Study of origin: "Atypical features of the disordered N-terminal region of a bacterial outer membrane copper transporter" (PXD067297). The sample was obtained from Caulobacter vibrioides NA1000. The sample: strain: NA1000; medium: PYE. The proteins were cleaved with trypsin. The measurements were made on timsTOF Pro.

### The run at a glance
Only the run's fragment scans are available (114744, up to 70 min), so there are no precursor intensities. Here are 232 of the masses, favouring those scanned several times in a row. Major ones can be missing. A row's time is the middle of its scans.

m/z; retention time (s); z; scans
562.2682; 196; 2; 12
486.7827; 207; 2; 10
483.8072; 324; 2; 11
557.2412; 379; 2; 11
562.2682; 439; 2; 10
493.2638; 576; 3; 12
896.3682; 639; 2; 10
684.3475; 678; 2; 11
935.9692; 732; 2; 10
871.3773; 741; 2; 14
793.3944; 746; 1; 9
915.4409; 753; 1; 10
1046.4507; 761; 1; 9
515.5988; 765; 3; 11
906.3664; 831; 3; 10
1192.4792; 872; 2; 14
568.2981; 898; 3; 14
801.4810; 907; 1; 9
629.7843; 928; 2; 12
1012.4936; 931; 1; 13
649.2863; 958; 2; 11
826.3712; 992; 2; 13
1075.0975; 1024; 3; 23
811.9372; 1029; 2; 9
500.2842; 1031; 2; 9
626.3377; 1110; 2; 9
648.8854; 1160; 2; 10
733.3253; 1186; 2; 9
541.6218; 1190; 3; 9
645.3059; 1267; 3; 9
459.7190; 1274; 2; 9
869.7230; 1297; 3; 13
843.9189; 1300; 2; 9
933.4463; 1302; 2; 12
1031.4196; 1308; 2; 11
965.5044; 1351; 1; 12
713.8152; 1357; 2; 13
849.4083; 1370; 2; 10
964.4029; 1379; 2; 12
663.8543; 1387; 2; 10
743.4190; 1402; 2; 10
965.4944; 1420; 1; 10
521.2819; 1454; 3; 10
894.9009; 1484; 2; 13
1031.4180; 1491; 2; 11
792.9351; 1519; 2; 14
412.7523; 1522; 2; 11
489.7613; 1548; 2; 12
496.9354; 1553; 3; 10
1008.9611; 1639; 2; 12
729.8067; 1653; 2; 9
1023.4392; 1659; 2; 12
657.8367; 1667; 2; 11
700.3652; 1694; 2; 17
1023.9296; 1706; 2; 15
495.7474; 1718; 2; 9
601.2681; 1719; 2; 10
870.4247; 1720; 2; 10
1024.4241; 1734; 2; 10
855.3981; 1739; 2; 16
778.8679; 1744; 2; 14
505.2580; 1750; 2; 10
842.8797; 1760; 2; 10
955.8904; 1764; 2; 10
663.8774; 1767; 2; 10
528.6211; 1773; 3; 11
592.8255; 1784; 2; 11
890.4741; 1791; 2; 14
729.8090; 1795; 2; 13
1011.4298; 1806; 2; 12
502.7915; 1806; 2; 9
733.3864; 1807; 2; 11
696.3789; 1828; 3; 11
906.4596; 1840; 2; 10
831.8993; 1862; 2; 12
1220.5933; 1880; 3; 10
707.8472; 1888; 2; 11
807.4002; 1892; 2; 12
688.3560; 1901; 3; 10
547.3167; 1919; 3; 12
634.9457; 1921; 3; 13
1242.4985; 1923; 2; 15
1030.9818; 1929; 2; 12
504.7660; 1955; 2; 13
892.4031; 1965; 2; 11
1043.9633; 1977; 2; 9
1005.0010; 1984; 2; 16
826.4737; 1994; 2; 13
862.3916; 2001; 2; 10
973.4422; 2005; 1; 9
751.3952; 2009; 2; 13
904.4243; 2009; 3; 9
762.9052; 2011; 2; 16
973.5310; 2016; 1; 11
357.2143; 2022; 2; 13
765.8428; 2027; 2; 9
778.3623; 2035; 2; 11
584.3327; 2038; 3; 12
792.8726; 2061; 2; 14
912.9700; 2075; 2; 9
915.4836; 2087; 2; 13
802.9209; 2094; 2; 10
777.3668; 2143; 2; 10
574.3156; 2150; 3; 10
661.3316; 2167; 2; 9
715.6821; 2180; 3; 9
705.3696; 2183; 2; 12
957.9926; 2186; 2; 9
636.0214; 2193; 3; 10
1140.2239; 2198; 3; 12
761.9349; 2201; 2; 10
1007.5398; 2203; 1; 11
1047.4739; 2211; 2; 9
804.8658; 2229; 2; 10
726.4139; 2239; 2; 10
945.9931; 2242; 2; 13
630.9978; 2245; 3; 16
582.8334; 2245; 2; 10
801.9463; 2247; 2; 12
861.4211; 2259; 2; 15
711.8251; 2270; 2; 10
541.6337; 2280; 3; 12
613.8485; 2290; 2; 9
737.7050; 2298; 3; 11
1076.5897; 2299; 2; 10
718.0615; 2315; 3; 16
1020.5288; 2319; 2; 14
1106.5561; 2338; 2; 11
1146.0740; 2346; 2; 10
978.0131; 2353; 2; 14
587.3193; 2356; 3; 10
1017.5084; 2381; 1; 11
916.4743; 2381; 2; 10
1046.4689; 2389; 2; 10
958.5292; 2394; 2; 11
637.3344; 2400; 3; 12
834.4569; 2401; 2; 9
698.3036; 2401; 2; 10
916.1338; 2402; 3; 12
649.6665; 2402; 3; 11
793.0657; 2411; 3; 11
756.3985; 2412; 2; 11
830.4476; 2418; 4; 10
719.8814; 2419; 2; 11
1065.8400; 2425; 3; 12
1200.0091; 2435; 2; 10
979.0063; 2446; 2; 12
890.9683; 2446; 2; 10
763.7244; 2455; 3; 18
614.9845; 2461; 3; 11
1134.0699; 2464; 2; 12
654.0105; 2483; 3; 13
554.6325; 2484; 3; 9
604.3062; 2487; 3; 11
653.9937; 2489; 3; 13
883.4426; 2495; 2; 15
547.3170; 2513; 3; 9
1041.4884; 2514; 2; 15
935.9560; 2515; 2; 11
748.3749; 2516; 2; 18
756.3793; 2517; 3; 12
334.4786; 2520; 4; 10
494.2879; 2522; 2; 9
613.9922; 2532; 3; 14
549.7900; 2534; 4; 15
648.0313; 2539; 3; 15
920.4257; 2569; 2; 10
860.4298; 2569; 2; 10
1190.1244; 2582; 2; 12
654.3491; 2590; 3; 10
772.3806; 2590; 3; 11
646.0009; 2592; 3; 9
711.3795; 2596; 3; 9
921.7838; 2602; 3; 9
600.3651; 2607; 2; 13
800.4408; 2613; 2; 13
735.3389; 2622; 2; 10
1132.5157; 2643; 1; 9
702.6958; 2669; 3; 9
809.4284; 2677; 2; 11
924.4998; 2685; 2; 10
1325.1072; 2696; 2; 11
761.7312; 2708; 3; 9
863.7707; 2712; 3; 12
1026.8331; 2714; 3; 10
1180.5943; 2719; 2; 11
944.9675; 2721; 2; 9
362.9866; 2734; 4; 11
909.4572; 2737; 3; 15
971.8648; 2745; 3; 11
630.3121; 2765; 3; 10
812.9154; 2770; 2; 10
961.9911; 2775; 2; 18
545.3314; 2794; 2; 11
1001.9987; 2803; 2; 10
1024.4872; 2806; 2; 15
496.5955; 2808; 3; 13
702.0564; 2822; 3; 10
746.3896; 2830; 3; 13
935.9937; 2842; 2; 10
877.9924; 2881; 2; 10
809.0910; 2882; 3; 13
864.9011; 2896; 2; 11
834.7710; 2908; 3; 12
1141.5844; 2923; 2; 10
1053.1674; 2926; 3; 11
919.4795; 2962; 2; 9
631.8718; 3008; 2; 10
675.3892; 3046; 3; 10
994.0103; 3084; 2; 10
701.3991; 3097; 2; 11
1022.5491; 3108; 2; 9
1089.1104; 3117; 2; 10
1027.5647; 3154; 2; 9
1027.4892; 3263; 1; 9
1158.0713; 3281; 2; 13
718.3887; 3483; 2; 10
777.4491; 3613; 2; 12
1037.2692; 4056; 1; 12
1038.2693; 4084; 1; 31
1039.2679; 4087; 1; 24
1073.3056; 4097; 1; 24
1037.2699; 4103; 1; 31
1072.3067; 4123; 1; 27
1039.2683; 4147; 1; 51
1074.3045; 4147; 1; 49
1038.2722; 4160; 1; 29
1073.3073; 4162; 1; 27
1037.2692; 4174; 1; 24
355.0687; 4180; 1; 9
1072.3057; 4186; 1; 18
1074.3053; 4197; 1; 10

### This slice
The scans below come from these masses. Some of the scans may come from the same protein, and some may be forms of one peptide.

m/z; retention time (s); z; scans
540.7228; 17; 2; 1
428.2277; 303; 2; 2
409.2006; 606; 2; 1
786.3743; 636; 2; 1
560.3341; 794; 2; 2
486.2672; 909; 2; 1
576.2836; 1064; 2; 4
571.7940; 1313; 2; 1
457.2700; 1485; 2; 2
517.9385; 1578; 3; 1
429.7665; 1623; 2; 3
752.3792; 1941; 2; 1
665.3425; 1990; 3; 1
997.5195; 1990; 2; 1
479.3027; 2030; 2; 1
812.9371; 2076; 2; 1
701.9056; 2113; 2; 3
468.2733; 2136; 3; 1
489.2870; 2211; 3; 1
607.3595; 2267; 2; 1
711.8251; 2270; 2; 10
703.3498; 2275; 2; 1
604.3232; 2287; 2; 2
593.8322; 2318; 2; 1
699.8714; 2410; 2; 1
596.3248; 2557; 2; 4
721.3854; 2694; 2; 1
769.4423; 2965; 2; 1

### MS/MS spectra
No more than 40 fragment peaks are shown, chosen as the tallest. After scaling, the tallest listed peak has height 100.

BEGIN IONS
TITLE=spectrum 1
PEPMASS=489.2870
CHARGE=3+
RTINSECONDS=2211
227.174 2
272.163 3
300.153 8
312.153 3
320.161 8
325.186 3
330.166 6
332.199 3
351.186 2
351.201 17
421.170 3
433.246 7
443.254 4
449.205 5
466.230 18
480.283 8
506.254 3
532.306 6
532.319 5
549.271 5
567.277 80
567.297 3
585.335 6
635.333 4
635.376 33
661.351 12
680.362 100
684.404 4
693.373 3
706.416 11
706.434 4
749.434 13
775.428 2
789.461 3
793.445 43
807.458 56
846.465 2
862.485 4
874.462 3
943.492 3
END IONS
Sequences that fit:
1. (pyro)-QVELARLKNGQVK [about even]
Source protein: M23 family peptidase (CA606_13045, A0A290MR51), if the peptide is right
Marked peaks:
  680.362 b6
  793.445 b7
  506.254 b5-H2O
  312.153 a3
Likely co-fragmented peptide: GITAFIVEK/2 at m/z 489.29, with b3 272.163, y5 635.376, y6 706.416, y7 807.458

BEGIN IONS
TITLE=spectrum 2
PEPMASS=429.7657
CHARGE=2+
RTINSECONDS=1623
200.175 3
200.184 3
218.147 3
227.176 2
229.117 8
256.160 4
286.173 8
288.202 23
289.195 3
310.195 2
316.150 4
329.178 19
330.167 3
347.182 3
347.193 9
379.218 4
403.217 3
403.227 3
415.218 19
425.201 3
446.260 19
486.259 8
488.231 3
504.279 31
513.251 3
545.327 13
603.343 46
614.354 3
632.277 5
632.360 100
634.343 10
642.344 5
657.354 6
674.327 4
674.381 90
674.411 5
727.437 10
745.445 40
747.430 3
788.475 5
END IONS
Sequences that fit:
1. LLSVVEAK [almost certain]
Source protein: ATP phosphoribosyltransferase (hisG, B8H5P6)
Marked peaks:
  218.147 y2
  347.193 y3
  446.260 y4
  545.327 y5
  632.360 y6
  745.445 y7
  227.176 b2
  329.178 y3-H2O
  330.167 y3-NH3
  614.354 y6-H2O
  727.437 y7-H2O
  229.117 internal VE
  415.218 internal SVVE

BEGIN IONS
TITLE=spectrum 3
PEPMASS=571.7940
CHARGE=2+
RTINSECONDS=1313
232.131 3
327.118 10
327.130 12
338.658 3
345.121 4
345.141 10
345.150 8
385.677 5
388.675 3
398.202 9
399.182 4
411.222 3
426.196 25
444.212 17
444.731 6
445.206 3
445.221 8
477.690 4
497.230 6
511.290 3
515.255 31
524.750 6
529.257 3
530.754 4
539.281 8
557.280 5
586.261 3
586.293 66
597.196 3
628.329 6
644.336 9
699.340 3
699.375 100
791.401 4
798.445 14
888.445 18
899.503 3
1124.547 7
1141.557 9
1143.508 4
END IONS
Sequences that fit:
1. GADTVIAAPDGR [almost certain]
Source protein: Bifunctional NAD(P)H-hydrate repair enzyme (nnrE, A0A0H3C9N6)
Marked peaks:
  515.255 y5
  586.293 y6
  798.445 y8
  899.503 y9
  345.141 b4
  444.212 b5
  628.329 b7
  699.375 b8
  327.130 b4-H2O
  426.196 b5-H2O
  539.281 b6-H2O

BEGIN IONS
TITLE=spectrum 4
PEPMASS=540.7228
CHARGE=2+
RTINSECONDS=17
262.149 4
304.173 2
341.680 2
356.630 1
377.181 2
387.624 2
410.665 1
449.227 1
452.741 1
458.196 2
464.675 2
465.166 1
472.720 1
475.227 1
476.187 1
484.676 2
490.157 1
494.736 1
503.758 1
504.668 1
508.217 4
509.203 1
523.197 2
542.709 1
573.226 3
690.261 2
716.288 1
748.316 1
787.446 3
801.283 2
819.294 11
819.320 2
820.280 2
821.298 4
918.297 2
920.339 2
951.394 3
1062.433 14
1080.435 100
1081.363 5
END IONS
Sequences that fit:
1. ERGDDMDSR [almost certain]
Source protein: ATP phosphoribosyltransferase (hisG, B8H5P6)
Marked peaks:
  262.149 y2
  377.181 y3
  508.217 y4
  951.394 y8
  458.196 b4
  573.226 b5
  819.294 b7
  801.283 b7-H2O
  1080.435 prec

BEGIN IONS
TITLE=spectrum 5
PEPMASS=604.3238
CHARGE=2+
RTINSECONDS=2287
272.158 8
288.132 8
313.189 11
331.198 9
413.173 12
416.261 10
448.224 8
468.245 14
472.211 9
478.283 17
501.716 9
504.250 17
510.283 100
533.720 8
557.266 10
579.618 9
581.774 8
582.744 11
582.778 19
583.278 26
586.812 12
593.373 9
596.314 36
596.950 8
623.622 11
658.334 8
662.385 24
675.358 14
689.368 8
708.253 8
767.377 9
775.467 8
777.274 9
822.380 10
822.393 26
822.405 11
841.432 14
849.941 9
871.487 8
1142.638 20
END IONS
Sequences that fit:
1. STPM(ox)IFAIPSK [highly likely]
Source protein: ATP phosphoribosyltransferase (hisG, B8H5P6)
Marked peaks:
  331.198 y3
  662.385 y6
  775.467 y7
  510.283 y9++
  313.189 y3-H2O
  478.283 y9-CH4SO++
  689.368 internal PM(ox)IFAI

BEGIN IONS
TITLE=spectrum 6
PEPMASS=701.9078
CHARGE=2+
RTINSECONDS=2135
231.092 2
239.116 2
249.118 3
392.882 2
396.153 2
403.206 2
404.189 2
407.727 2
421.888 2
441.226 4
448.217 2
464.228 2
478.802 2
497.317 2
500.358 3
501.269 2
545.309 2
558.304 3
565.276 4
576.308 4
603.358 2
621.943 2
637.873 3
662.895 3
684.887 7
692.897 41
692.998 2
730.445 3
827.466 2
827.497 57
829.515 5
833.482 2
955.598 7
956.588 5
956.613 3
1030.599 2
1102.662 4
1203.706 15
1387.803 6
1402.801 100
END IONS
Sequences that fit:
1. QATFKPTELLVR [almost certain]
Source protein: Uncharacterized protein (CCNA_03941, A0A0H3IZC6)
Marked peaks:
  500.358 y4
  730.445 y6
  827.497 y7
  955.598 y8
  1102.662 y9
  1203.706 y10
  637.873 y11++
  448.217 b4
  576.308 b5
  558.304 b5-H2O
  692.897 prec-H2O++
  1402.801 prec

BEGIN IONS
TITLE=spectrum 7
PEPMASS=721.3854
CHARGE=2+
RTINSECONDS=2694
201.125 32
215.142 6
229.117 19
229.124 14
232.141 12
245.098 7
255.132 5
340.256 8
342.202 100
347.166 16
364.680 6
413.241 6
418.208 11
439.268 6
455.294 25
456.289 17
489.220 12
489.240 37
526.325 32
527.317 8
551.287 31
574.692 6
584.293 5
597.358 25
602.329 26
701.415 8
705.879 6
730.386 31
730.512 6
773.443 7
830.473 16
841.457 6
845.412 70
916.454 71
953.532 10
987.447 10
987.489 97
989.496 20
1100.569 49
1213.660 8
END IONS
Sequences that fit:
1. DLLLAADQLAADGR [almost certain]
Source protein: Protein-glutamine gamma-glutamyltransferase-like C-terminal domain-containing protein (CCNA_03887, A0A0H3IA71)
Marked peaks:
  232.141 y2
  347.166 y3
  418.208 y4
  489.240 y5
  602.329 y6
  730.386 y7
  845.412 y8
  916.454 y9
  987.489 y10
  1100.569 y11
  1213.660 y12
  229.117 b2
  342.202 b3
  455.294 b4
  526.325 b5
  597.358 b6
  953.532 b9
  201.125 a2

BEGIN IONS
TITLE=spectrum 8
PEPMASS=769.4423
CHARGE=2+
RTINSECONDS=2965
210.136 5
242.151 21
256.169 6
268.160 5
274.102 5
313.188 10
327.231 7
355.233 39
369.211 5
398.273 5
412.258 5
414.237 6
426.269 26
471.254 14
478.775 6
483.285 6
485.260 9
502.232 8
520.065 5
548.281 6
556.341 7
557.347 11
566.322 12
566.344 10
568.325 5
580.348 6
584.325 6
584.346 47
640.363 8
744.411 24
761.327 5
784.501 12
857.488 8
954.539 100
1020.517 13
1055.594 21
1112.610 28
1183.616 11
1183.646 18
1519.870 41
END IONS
Sequences that fit:
1. AAVLAGTPIPVLMER [almost certain]
Source protein: Bifunctional NAD(P)H-hydrate repair enzyme (nnrE, A0A0H3C9N6)
Marked peaks:
  548.281 y4
  744.411 y6
  857.488 y7
  954.539 y8
  1055.594 y9
  1112.610 y10
  1183.646 y11
  242.151 b3
  355.233 b4
  426.269 b5
  483.285 b6
  584.346 b7
  640.363 y12-NH3++
  566.322 b7-H2O
  398.273 a5
  556.341 a7
  369.211 internal GTPI

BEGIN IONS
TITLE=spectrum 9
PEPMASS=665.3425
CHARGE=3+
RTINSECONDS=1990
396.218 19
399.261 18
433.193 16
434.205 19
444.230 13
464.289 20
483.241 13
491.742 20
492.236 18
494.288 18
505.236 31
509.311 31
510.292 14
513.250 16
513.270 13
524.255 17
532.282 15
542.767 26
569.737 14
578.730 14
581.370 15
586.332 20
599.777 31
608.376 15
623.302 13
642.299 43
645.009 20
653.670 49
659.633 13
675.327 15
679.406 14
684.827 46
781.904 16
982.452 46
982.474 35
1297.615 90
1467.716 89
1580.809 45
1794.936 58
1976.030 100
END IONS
Sequences that fit:
1. QALTIVAVDTPSGVHGDTGR [highly likely]
Source protein: Bifunctional NAD(P)H-hydrate repair enzyme (nnrE, A0A0H3C9N6)
Marked peaks:
  505.236 y5
  642.299 y6
  982.474 y10
  491.742 y10++
  599.777 y12++
  1297.615 y13
  684.827 y14++
  1467.716 y15
  1580.809 y16
  1794.936 y18
  434.205 y9-H2O++
  781.904 y16-H2O++
  396.218 b4-H2O
  509.311 b5-H2O
  510.292 b5-NH3
  608.376 b6-H2O
  679.406 b7-H2O
  399.261 internal ALTI

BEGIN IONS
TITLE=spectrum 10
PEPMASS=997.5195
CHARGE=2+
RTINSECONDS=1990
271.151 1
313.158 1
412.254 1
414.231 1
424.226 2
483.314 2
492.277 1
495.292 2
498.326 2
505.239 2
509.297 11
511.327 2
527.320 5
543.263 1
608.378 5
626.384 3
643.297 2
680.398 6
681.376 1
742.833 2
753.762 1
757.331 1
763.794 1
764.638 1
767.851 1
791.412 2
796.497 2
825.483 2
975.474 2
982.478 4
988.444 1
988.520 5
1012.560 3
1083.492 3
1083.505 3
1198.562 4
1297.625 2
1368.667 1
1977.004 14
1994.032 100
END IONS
The same neutral mass as scan 9, in a different charge state and at about the same time. The peaks in common include scan 9's y5, y10 and y13.
Sequences that fit:
1. QALTIVAVDTPSGVHGDTGR [highly likely]
Source protein: Bifunctional NAD(P)H-hydrate repair enzyme (nnrE, A0A0H3C9N6)
Marked peaks:
  505.239 y5
  982.478 y10
  1083.505 y11
  1198.562 y12
  1297.625 y13
  1368.667 y14
  414.231 b4
  527.320 b5
  626.384 b6
  796.497 b8
  1012.560 b10
  608.378 b6-H2O
  680.398 b7-NH3
  988.520 prec-H2O++
  1994.032 prec

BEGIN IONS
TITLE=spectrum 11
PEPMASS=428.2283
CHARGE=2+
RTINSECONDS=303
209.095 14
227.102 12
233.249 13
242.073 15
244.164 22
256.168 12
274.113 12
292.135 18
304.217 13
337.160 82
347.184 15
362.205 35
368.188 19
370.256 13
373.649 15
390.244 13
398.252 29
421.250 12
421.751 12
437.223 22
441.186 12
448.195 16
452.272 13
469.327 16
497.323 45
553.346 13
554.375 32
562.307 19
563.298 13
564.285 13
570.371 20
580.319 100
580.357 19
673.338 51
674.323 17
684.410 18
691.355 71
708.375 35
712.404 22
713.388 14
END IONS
Sequences that fit:
1. FQQAHPK [highly likely]
Source protein: Transmembrane protein (PGPGW) (CCNA_03461, A0A0H3CBN4)
Marked peaks:
  244.164 y2
  580.319 y5
  708.375 y6
  563.298 y5-NH3
  691.355 y6-NH3
  337.160 internal QAH

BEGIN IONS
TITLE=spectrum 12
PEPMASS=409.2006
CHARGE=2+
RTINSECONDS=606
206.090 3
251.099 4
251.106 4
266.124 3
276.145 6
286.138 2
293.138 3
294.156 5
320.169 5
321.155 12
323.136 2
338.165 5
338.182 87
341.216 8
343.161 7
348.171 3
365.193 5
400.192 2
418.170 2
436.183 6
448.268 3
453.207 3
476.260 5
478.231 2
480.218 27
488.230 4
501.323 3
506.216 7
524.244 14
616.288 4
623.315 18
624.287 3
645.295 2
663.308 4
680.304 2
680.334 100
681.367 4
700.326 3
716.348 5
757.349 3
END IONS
Sequences that fit:
1. HGVADYR [almost certain]
Source protein: ATP phosphoribosyltransferase (hisG, B8H5P6)
Marked peaks:
  338.182 y2
  453.207 y3
  524.244 y4
  623.315 y5
  680.334 y6
  294.156 b3
  365.193 b4
  480.218 b5
  320.169 y2-H2O
  321.155 y2-NH3
  436.183 y3-NH3
  663.308 y6-NH3
  276.145 b3-H2O
  400.192 prec-H2O++
  286.138 internal VAD
  343.161 internal GVAD

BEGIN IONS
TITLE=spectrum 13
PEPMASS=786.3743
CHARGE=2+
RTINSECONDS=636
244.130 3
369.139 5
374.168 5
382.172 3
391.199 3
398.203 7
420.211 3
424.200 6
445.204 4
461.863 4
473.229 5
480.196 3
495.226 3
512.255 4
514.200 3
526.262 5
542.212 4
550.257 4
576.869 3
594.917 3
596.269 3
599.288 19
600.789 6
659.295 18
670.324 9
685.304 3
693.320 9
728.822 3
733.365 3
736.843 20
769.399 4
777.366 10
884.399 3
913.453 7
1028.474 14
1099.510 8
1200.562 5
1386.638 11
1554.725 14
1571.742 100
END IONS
Sequences that fit:
1. VSGQTADGSVASAHER [almost certain]
Source protein: Protein-glutamine gamma-glutamyltransferase-like C-terminal domain-containing protein (CCNA_03887, A0A0H3IA71)
Marked peaks:
  512.255 y4
  599.288 y5
  670.324 y6
  769.399 y7
  913.453 y9
  1028.474 y10
  1099.510 y11
  550.257 y11++
  1200.562 y12
  600.789 y12++
  693.320 y14++
  736.843 y15++
  244.130 b3
  473.229 b5
  659.295 b7
  424.200 y3-NH3
  495.226 y4-NH3
  420.211 y8-NH3++
  526.262 b6-H2O
  884.399 b10-H2O
  777.366 prec-H2O++
  1571.742 prec
  374.168 internal SGQT

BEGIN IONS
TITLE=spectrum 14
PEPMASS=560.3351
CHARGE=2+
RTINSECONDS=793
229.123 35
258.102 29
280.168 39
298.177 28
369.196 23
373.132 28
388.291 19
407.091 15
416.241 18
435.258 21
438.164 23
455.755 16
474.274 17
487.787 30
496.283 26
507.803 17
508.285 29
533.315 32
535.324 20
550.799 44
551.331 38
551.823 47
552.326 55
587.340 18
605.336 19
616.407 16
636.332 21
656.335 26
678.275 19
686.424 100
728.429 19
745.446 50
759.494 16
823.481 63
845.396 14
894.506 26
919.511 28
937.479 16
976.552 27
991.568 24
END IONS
Sequences that fit:
1. KPAHVLIEGR [almost certain]
Source protein: Bifunctional NAD(P)H-hydrate repair enzyme (nnrE, A0A0H3C9N6)
Marked peaks:
  474.274 y4
  587.340 y5
  686.424 y6
  823.481 y7
  894.506 y8
  991.568 y9
  496.283 y9++
  533.315 b5
  759.494 b7
  280.168 b3-NH3
  416.241 b4-H2O
  551.331 prec-H2O++
  551.823 prec-NH3++
  552.326 prec-NH3++ isotope

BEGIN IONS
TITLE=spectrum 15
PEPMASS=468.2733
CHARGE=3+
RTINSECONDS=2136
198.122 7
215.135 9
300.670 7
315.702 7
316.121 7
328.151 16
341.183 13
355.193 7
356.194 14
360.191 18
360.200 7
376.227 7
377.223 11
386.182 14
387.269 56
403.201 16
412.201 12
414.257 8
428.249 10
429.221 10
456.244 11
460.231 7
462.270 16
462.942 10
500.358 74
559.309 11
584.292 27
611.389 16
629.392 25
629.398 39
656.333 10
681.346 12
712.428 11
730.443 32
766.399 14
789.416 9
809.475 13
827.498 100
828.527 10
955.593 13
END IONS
The same neutral mass as scan 6, at another charge and at about the same time. Recurring here: that scan's y4, y6, y7 and y8.
Sequences that fit:
1. QATFKPTELLVR [almost certain]
Source protein: Uncharacterized protein (CCNA_03941, A0A0H3IZC6)
Marked peaks:
  387.269 y3
  500.358 y4
  629.398 y5
  730.443 y6
  827.498 y7
  414.257 y7++
  955.593 y8
  611.389 y5-H2O
  712.428 y6-H2O
  809.475 y7-H2O
  656.333 b6-NH3
  462.270 prec-H2O+++
  328.151 internal PTE
  456.244 internal KPTE

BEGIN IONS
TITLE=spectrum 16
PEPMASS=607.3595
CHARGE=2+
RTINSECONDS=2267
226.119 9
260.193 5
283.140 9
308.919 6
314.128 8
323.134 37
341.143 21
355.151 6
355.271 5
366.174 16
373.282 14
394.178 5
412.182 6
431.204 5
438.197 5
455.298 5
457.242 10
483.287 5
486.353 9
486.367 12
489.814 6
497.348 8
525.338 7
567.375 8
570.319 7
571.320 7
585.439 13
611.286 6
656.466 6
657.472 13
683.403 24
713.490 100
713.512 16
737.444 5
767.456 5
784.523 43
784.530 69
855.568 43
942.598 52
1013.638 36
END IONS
Sequences that fit:
1. EAASAAGAVILLK [almost certain]
Source protein: Bifunctional NAD(P)H-hydrate repair enzyme (nnrE, A0A0H3C9N6)
Marked peaks:
  260.193 y2
  373.282 y3
  486.367 y4
  585.439 y5
  656.466 y6
  713.490 y7
  784.530 y8
  855.568 y9
  942.598 y10
  1013.638 y11
  355.271 y3-H2O
  341.143 b4-H2O
  412.182 b5-H2O
  611.286 b8-H2O

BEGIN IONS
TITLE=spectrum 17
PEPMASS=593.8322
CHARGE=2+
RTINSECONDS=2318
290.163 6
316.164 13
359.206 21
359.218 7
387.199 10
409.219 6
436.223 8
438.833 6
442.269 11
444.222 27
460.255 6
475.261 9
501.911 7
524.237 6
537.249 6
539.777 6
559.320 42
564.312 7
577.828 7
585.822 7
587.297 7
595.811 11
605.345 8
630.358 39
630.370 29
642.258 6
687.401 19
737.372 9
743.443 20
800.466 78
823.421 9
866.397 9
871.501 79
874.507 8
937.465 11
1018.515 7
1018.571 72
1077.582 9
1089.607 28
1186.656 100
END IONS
Sequences that fit:
1. PAFAGIAGVVER [almost certain]
Source protein: Protein-glutamine gamma-glutamyltransferase-like C-terminal domain-containing protein (CCNA_03887, A0A0H3IA71)
Marked peaks:
  559.320 y5
  630.358 y6
  743.443 y7
  800.466 y8
  871.501 y9
  1018.571 y10
  1089.607 y11
  316.164 b3
  387.199 b4
  444.222 b5
  359.206 a4
  1186.656 prec

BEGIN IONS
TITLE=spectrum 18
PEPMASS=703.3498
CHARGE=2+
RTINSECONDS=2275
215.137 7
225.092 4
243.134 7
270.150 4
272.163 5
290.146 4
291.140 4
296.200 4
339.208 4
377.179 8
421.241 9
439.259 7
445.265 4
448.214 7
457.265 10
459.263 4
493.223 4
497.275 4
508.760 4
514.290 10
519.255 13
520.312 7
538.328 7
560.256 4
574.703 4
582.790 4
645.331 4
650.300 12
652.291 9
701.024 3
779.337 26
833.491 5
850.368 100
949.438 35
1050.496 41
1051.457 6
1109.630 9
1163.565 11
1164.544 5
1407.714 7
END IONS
Sequences that fit:
1. EILTVAEMAASDR [almost certain]
Source protein: Bifunctional NAD(P)H-hydrate repair enzyme (nnrE, A0A0H3C9N6)
Marked peaks:
  290.146 y2
  377.179 y3
  448.214 y4
  519.255 y5
  650.300 y6
  779.337 y7
  850.368 y8
  949.438 y9
  1050.496 y10
  1163.565 y11
  243.134 b2
  457.265 b4
  439.259 b4-H2O
  538.328 b5-H2O
  215.137 a2
  272.163 internal TVA

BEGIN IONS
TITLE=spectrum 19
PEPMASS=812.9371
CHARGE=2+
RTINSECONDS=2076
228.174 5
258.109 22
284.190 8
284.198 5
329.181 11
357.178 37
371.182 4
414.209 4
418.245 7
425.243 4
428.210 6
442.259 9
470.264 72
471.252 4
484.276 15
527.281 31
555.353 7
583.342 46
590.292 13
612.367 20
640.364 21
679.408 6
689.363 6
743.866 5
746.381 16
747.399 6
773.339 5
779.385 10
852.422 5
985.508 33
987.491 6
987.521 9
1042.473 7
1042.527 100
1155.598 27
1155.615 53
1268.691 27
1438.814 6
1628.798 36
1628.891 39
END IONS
Sequences that fit:
1. ADAVIIGPAAGVGDATAR [almost certain]
Source protein: Bifunctional NAD(P)H-hydrate repair enzyme (nnrE, A0A0H3C9N6)
Marked peaks:
  418.245 y4
  590.292 y6
  689.363 y7
  746.381 y8
  985.508 y11
  1042.527 y12
  1155.615 y13
  1268.691 y14
  1438.814 y16
  258.109 b3
  357.178 b4
  470.264 b5
  583.342 b6
  640.364 b7
  329.181 a4
  555.353 a6
  284.198 internal AVI

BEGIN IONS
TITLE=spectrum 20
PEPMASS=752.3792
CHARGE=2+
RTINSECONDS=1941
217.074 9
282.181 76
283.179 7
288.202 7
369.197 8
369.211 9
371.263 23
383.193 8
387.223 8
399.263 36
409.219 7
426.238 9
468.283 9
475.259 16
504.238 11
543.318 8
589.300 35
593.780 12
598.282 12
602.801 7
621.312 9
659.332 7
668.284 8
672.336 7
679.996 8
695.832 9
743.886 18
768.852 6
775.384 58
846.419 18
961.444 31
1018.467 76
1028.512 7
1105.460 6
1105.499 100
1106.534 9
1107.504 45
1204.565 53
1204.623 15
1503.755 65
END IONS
Sequences that fit:
1. LSVVSGDAWNTGAAR [almost certain]
Source protein: Bifunctional NAD(P)H-hydrate repair enzyme (nnrE, A0A0H3C9N6)
Marked peaks:
  475.259 y5
  589.300 y6
  775.384 y7
  846.419 y8
  961.444 y9
  1018.467 y10
  1105.499 y11
  1204.565 y12
  695.832 y14++
  399.263 b4
  543.318 b6
  593.780 y12-H2O++
  282.181 b3-H2O
  468.283 b5-H2O
  371.263 a4
  1503.755 prec

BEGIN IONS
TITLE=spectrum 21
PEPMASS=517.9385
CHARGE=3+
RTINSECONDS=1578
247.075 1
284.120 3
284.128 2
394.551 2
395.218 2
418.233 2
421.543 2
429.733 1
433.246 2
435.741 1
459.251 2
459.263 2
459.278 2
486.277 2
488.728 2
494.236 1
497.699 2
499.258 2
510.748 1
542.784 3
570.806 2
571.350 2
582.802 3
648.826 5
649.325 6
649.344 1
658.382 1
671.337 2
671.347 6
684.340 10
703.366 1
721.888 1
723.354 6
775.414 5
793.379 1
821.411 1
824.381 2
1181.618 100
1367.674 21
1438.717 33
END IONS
Sequences that fit:
1. LAADPAWRPDAAAAR [almost certain]
Source protein: Protein-glutamine gamma-glutamyltransferase-like C-terminal domain-containing protein (CCNA_03887, A0A0H3IA71)
Marked peaks:
  459.263 y5
  671.347 y7
  542.784 y10++
  1181.618 y11
  648.826 y12++
  1367.674 y13
  684.340 y13++
  1438.717 y14
  723.354 internal PAWRPD
  649.325 y12++ isotope

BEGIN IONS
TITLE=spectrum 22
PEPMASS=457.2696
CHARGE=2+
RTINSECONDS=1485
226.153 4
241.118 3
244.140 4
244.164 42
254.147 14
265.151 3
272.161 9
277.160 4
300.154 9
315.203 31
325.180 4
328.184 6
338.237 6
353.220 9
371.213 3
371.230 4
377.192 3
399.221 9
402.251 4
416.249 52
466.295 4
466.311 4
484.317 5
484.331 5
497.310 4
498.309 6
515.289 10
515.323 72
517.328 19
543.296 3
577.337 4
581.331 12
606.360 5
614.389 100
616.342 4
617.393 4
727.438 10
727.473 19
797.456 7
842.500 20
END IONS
Sequences that fit:
1. ADLVVTAPK [almost certain]
Source protein: ATP phosphoribosyltransferase (hisG, B8H5P6)
Marked peaks:
  244.164 y2
  315.203 y3
  416.249 y4
  515.323 y5
  614.389 y6
  727.473 y7
  842.500 y8
  300.154 b3
  399.221 b4
  226.153 y2-H2O
  497.310 y5-H2O
  581.331 b6-H2O
  272.161 a3
  371.230 a4
  328.184 internal DLV

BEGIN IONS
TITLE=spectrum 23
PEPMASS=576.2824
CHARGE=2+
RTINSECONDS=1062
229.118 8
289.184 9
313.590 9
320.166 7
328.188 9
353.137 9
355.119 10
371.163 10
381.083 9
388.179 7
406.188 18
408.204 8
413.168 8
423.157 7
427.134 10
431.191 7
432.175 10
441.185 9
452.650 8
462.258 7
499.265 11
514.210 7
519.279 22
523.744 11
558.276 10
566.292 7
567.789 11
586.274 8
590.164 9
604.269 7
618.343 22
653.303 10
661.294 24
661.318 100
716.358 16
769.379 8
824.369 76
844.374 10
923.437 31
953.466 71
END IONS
Sequences that fit: not identified

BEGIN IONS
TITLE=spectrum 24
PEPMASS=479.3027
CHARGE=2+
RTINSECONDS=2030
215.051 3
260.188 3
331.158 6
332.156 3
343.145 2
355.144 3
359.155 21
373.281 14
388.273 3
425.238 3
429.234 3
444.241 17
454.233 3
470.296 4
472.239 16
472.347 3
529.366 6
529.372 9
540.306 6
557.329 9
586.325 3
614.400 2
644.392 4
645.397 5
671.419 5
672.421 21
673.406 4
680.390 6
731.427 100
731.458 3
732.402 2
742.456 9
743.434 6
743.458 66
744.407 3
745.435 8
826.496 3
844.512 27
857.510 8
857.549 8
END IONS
Sequences that fit:
1. ILSDGVILK [almost certain]
Source protein: ATP phosphoribosyltransferase (hisG, B8H5P6)
Marked peaks:
  373.281 y3
  472.347 y4
  529.372 y5
  644.392 y6
  731.427 y7
  844.512 y8
  429.234 b4
  826.496 y8-H2O
  680.390 b7-H2O
  470.296 prec-H2O++
  359.155 internal SDGV

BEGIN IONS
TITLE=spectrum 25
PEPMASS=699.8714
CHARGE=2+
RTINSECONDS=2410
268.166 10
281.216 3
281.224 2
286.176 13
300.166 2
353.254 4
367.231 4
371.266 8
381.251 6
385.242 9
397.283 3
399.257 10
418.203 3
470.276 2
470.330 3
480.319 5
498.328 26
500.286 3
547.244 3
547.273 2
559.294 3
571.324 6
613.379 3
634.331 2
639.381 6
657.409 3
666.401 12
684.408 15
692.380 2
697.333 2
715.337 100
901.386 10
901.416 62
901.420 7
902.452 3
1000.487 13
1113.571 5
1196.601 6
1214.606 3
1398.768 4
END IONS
Sequences that fit:
1. LATLVWPAEQDR [almost certain]
Source protein: ATP phosphoribosyltransferase (hisG, B8H5P6)
Marked peaks:
  418.203 y3
  547.244 y4
  715.337 y6
  901.416 y7
  1000.487 y8
  1113.571 y9
  1214.606 y10
  286.176 b3
  399.257 b4
  498.328 b5
  684.408 b6
  697.333 y6-H2O
  1196.601 y10-H2O
  634.331 y11-H2O++
  268.166 b3-H2O
  381.251 b4-H2O
  480.319 b5-H2O
  666.401 b6-H2O
  371.266 a4
  470.330 a5
  385.242 internal ATLV
  500.286 internal TLVW

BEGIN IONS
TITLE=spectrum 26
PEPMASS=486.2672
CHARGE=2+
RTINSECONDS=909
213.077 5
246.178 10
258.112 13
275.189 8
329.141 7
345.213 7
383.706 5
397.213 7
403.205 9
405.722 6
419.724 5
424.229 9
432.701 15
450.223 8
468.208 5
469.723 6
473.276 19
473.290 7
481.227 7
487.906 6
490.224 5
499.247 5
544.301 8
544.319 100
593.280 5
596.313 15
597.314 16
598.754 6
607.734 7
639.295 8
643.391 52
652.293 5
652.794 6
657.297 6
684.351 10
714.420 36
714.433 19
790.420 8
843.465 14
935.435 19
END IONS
Sequences that fit:
1. AGEAVAQAVR [almost certain]
Source protein: Bifunctional NAD(P)H-hydrate repair enzyme (nnrE, A0A0H3C9N6)
Marked peaks:
  473.276 y4
  544.319 y5
  643.391 y6
  714.420 y7
  843.465 y8
  258.112 b3
  329.141 b4
  499.247 b6

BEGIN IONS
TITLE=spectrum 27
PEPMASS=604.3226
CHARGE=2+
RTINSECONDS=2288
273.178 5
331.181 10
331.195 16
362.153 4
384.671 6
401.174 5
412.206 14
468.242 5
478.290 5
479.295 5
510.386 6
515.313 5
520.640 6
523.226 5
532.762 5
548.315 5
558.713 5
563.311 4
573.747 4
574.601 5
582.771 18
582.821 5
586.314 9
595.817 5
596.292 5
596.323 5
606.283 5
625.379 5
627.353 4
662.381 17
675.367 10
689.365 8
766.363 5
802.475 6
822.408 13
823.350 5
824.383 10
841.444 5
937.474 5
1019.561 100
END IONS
Sequences that fit:
1. STPM(ox)IFAIPSK [highly likely]
Source protein: ATP phosphoribosyltransferase (hisG, B8H5P6)
Marked peaks:
  331.195 y3
  515.313 y5
  662.381 y6
  1019.561 y9
  595.817 prec-NH3++
  689.365 internal PM(ox)IFAI
  596.323 prec-NH3++ isotope

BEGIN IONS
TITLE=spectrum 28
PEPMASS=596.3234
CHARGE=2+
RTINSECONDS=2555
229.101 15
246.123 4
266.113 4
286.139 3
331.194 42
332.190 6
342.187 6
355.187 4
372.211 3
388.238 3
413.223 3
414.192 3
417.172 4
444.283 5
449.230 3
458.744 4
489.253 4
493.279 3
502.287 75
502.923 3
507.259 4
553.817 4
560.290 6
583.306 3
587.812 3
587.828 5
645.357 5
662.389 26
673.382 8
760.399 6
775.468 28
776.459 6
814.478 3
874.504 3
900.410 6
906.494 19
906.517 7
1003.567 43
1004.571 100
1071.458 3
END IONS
Relative to scan 27, the neutral mass is about 16.00 Da lighter. Shared peaks include scan 27's y3 and y6. Shifted by that mass: scan 27's y9 to 1003.567.
Sequences that fit:
1. STPMIFAIPSK [almost certain]
Source protein: ATP phosphoribosyltransferase (hisG, B8H5P6)
Marked peaks:
  331.194 y3
  444.283 y4
  662.389 y6
  775.468 y7
  388.238 y7++
  906.517 y8
  1003.567 y9
  502.287 y9++
  286.139 b3
  417.172 b4
  645.357 y6-NH3
  493.279 y9-H2O++
  587.812 prec-NH3++
  229.101 internal PM
  342.187 internal PMI
  489.253 internal PMIF
  560.290 internal PMIFA

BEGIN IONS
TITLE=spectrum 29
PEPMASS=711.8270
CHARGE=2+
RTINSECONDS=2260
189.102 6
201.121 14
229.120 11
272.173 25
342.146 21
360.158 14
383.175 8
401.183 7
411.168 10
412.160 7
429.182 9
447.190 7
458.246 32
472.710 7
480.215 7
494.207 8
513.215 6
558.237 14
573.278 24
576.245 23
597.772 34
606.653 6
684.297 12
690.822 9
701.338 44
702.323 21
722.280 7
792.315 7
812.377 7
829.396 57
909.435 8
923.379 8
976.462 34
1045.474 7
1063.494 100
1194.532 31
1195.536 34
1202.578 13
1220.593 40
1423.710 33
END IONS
Sequences that fit:
1. EVMSFQQDWPR [almost certain]
Source protein: Uncharacterized protein (CCNA_03941, A0A0H3IZC6)
Marked peaks:
  272.173 y2
  458.246 y3
  573.278 y4
  701.338 y5
  829.396 y6
  976.462 y7
  1063.494 y8
  1194.532 y9
  597.772 y9++
  229.120 b2
  360.158 b3
  447.190 b4
  812.377 y6-NH3
  480.215 y7-NH3++
  1045.474 y8-H2O
  342.146 b3-H2O
  429.182 b4-H2O
  576.245 b5-H2O
  201.121 a2
  494.207 internal MSFQ
  1195.536 y9 isotope

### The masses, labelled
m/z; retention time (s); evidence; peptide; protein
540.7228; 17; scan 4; ERGDDMDSR; hisG
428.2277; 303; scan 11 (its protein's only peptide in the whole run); FQQAHPK; Transmembrane protein (PGPGW) (A0A0H3CBN4) (rests on one peptide)
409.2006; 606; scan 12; HGVADYR; hisG
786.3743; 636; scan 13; VSGQTADGSVASAHER; Protein-glutamine gamma-glutamyltransferase-like C-terminal domain-containing protein (A0A0H3IA71)
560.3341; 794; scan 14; KPAHVLIEGR; nnrE
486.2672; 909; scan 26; AGEAVAQAVR; nnrE
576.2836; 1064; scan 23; unlabelled; -
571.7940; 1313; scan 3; GADTVIAAPDGR; nnrE
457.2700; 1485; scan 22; ADLVVTAPK; hisG
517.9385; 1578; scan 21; LAADPAWRPDAAAAR; Protein-glutamine gamma-glutamyltransferase-like C-terminal domain-containing protein (A0A0H3IA71)
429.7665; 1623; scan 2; LLSVVEAK; hisG
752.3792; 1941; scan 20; LSVVSGDAWNTGAAR; nnrE
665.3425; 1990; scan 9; QALTIVAVDTPSGVHGDTGR; nnrE
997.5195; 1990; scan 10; QALTIVAVDTPSGVHGDTGR; nnrE
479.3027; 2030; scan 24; ILSDGVILK; hisG
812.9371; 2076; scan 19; ADAVIIGPAAGVGDATAR; nnrE
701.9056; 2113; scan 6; QATFKPTELLVR; Uncharacterized protein (A0A0H3IZC6)
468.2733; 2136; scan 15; QATFKPTELLVR; Uncharacterized protein (A0A0H3IZC6)
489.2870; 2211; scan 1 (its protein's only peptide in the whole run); (pyro)-QVELARLKNGQVK (uncertain); M23 family peptidase (A0A290MR51), if the peptide is right (rests on one peptide)
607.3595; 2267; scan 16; EAASAAGAVILLK; nnrE
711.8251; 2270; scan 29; EVMSFQQDWPR; Uncharacterized protein (A0A0H3IZC6)
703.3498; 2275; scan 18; EILTVAEMAASDR; nnrE
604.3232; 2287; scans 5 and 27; STPM(ox)IFAIPSK; hisG
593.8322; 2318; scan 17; PAFAGIAGVVER; Protein-glutamine gamma-glutamyltransferase-like C-terminal domain-containing protein (A0A0H3IA71)
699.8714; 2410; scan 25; LATLVWPAEQDR; hisG
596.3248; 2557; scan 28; STPMIFAIPSK; hisG
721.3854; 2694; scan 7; DLLLAADQLAADGR; Protein-glutamine gamma-glutamyltransferase-like C-terminal domain-containing protein (A0A0H3IA71)
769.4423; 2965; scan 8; AAVLAGTPIPVLMER; nnrE

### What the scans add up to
- Scans 2, 4, 5, 12, 22, 24, 25, 27 and 28: 7 peptides of ATP phosphoribosyltransferase (hisG, B8H5P6). These scans cover residues 2-12, 80-88, 100-108, 151-157, 194-202, 226-233 and 239-250 of its 320 residues.
- Scans 3, 8, 9, 10, 14, 16, 18, 19, 20 and 26: 9 peptides of Bifunctional NAD(P)H-hydrate repair enzyme (nnrE, A0A0H3C9N6). These scans cover residues 4-41, 140-159, 178-187, 235-249, 300-317 and 383-407 of its 483 residues.
- Scans 6, 15 and 29: 2 peptides of Uncharacterized protein (CCNA_03941, A0A0H3IZC6). These scans cover residues 27-37 and 79-90 of its 120 residues.
- Scans 7, 13, 17 and 21: 4 peptides of Protein-glutamine gamma-glutamyltransferase-like C-terminal domain-containing protein (CCNA_03887, A0A0H3IA71). These scans cover residues 3-18, 93-121 and 166-177 of its 208 residues.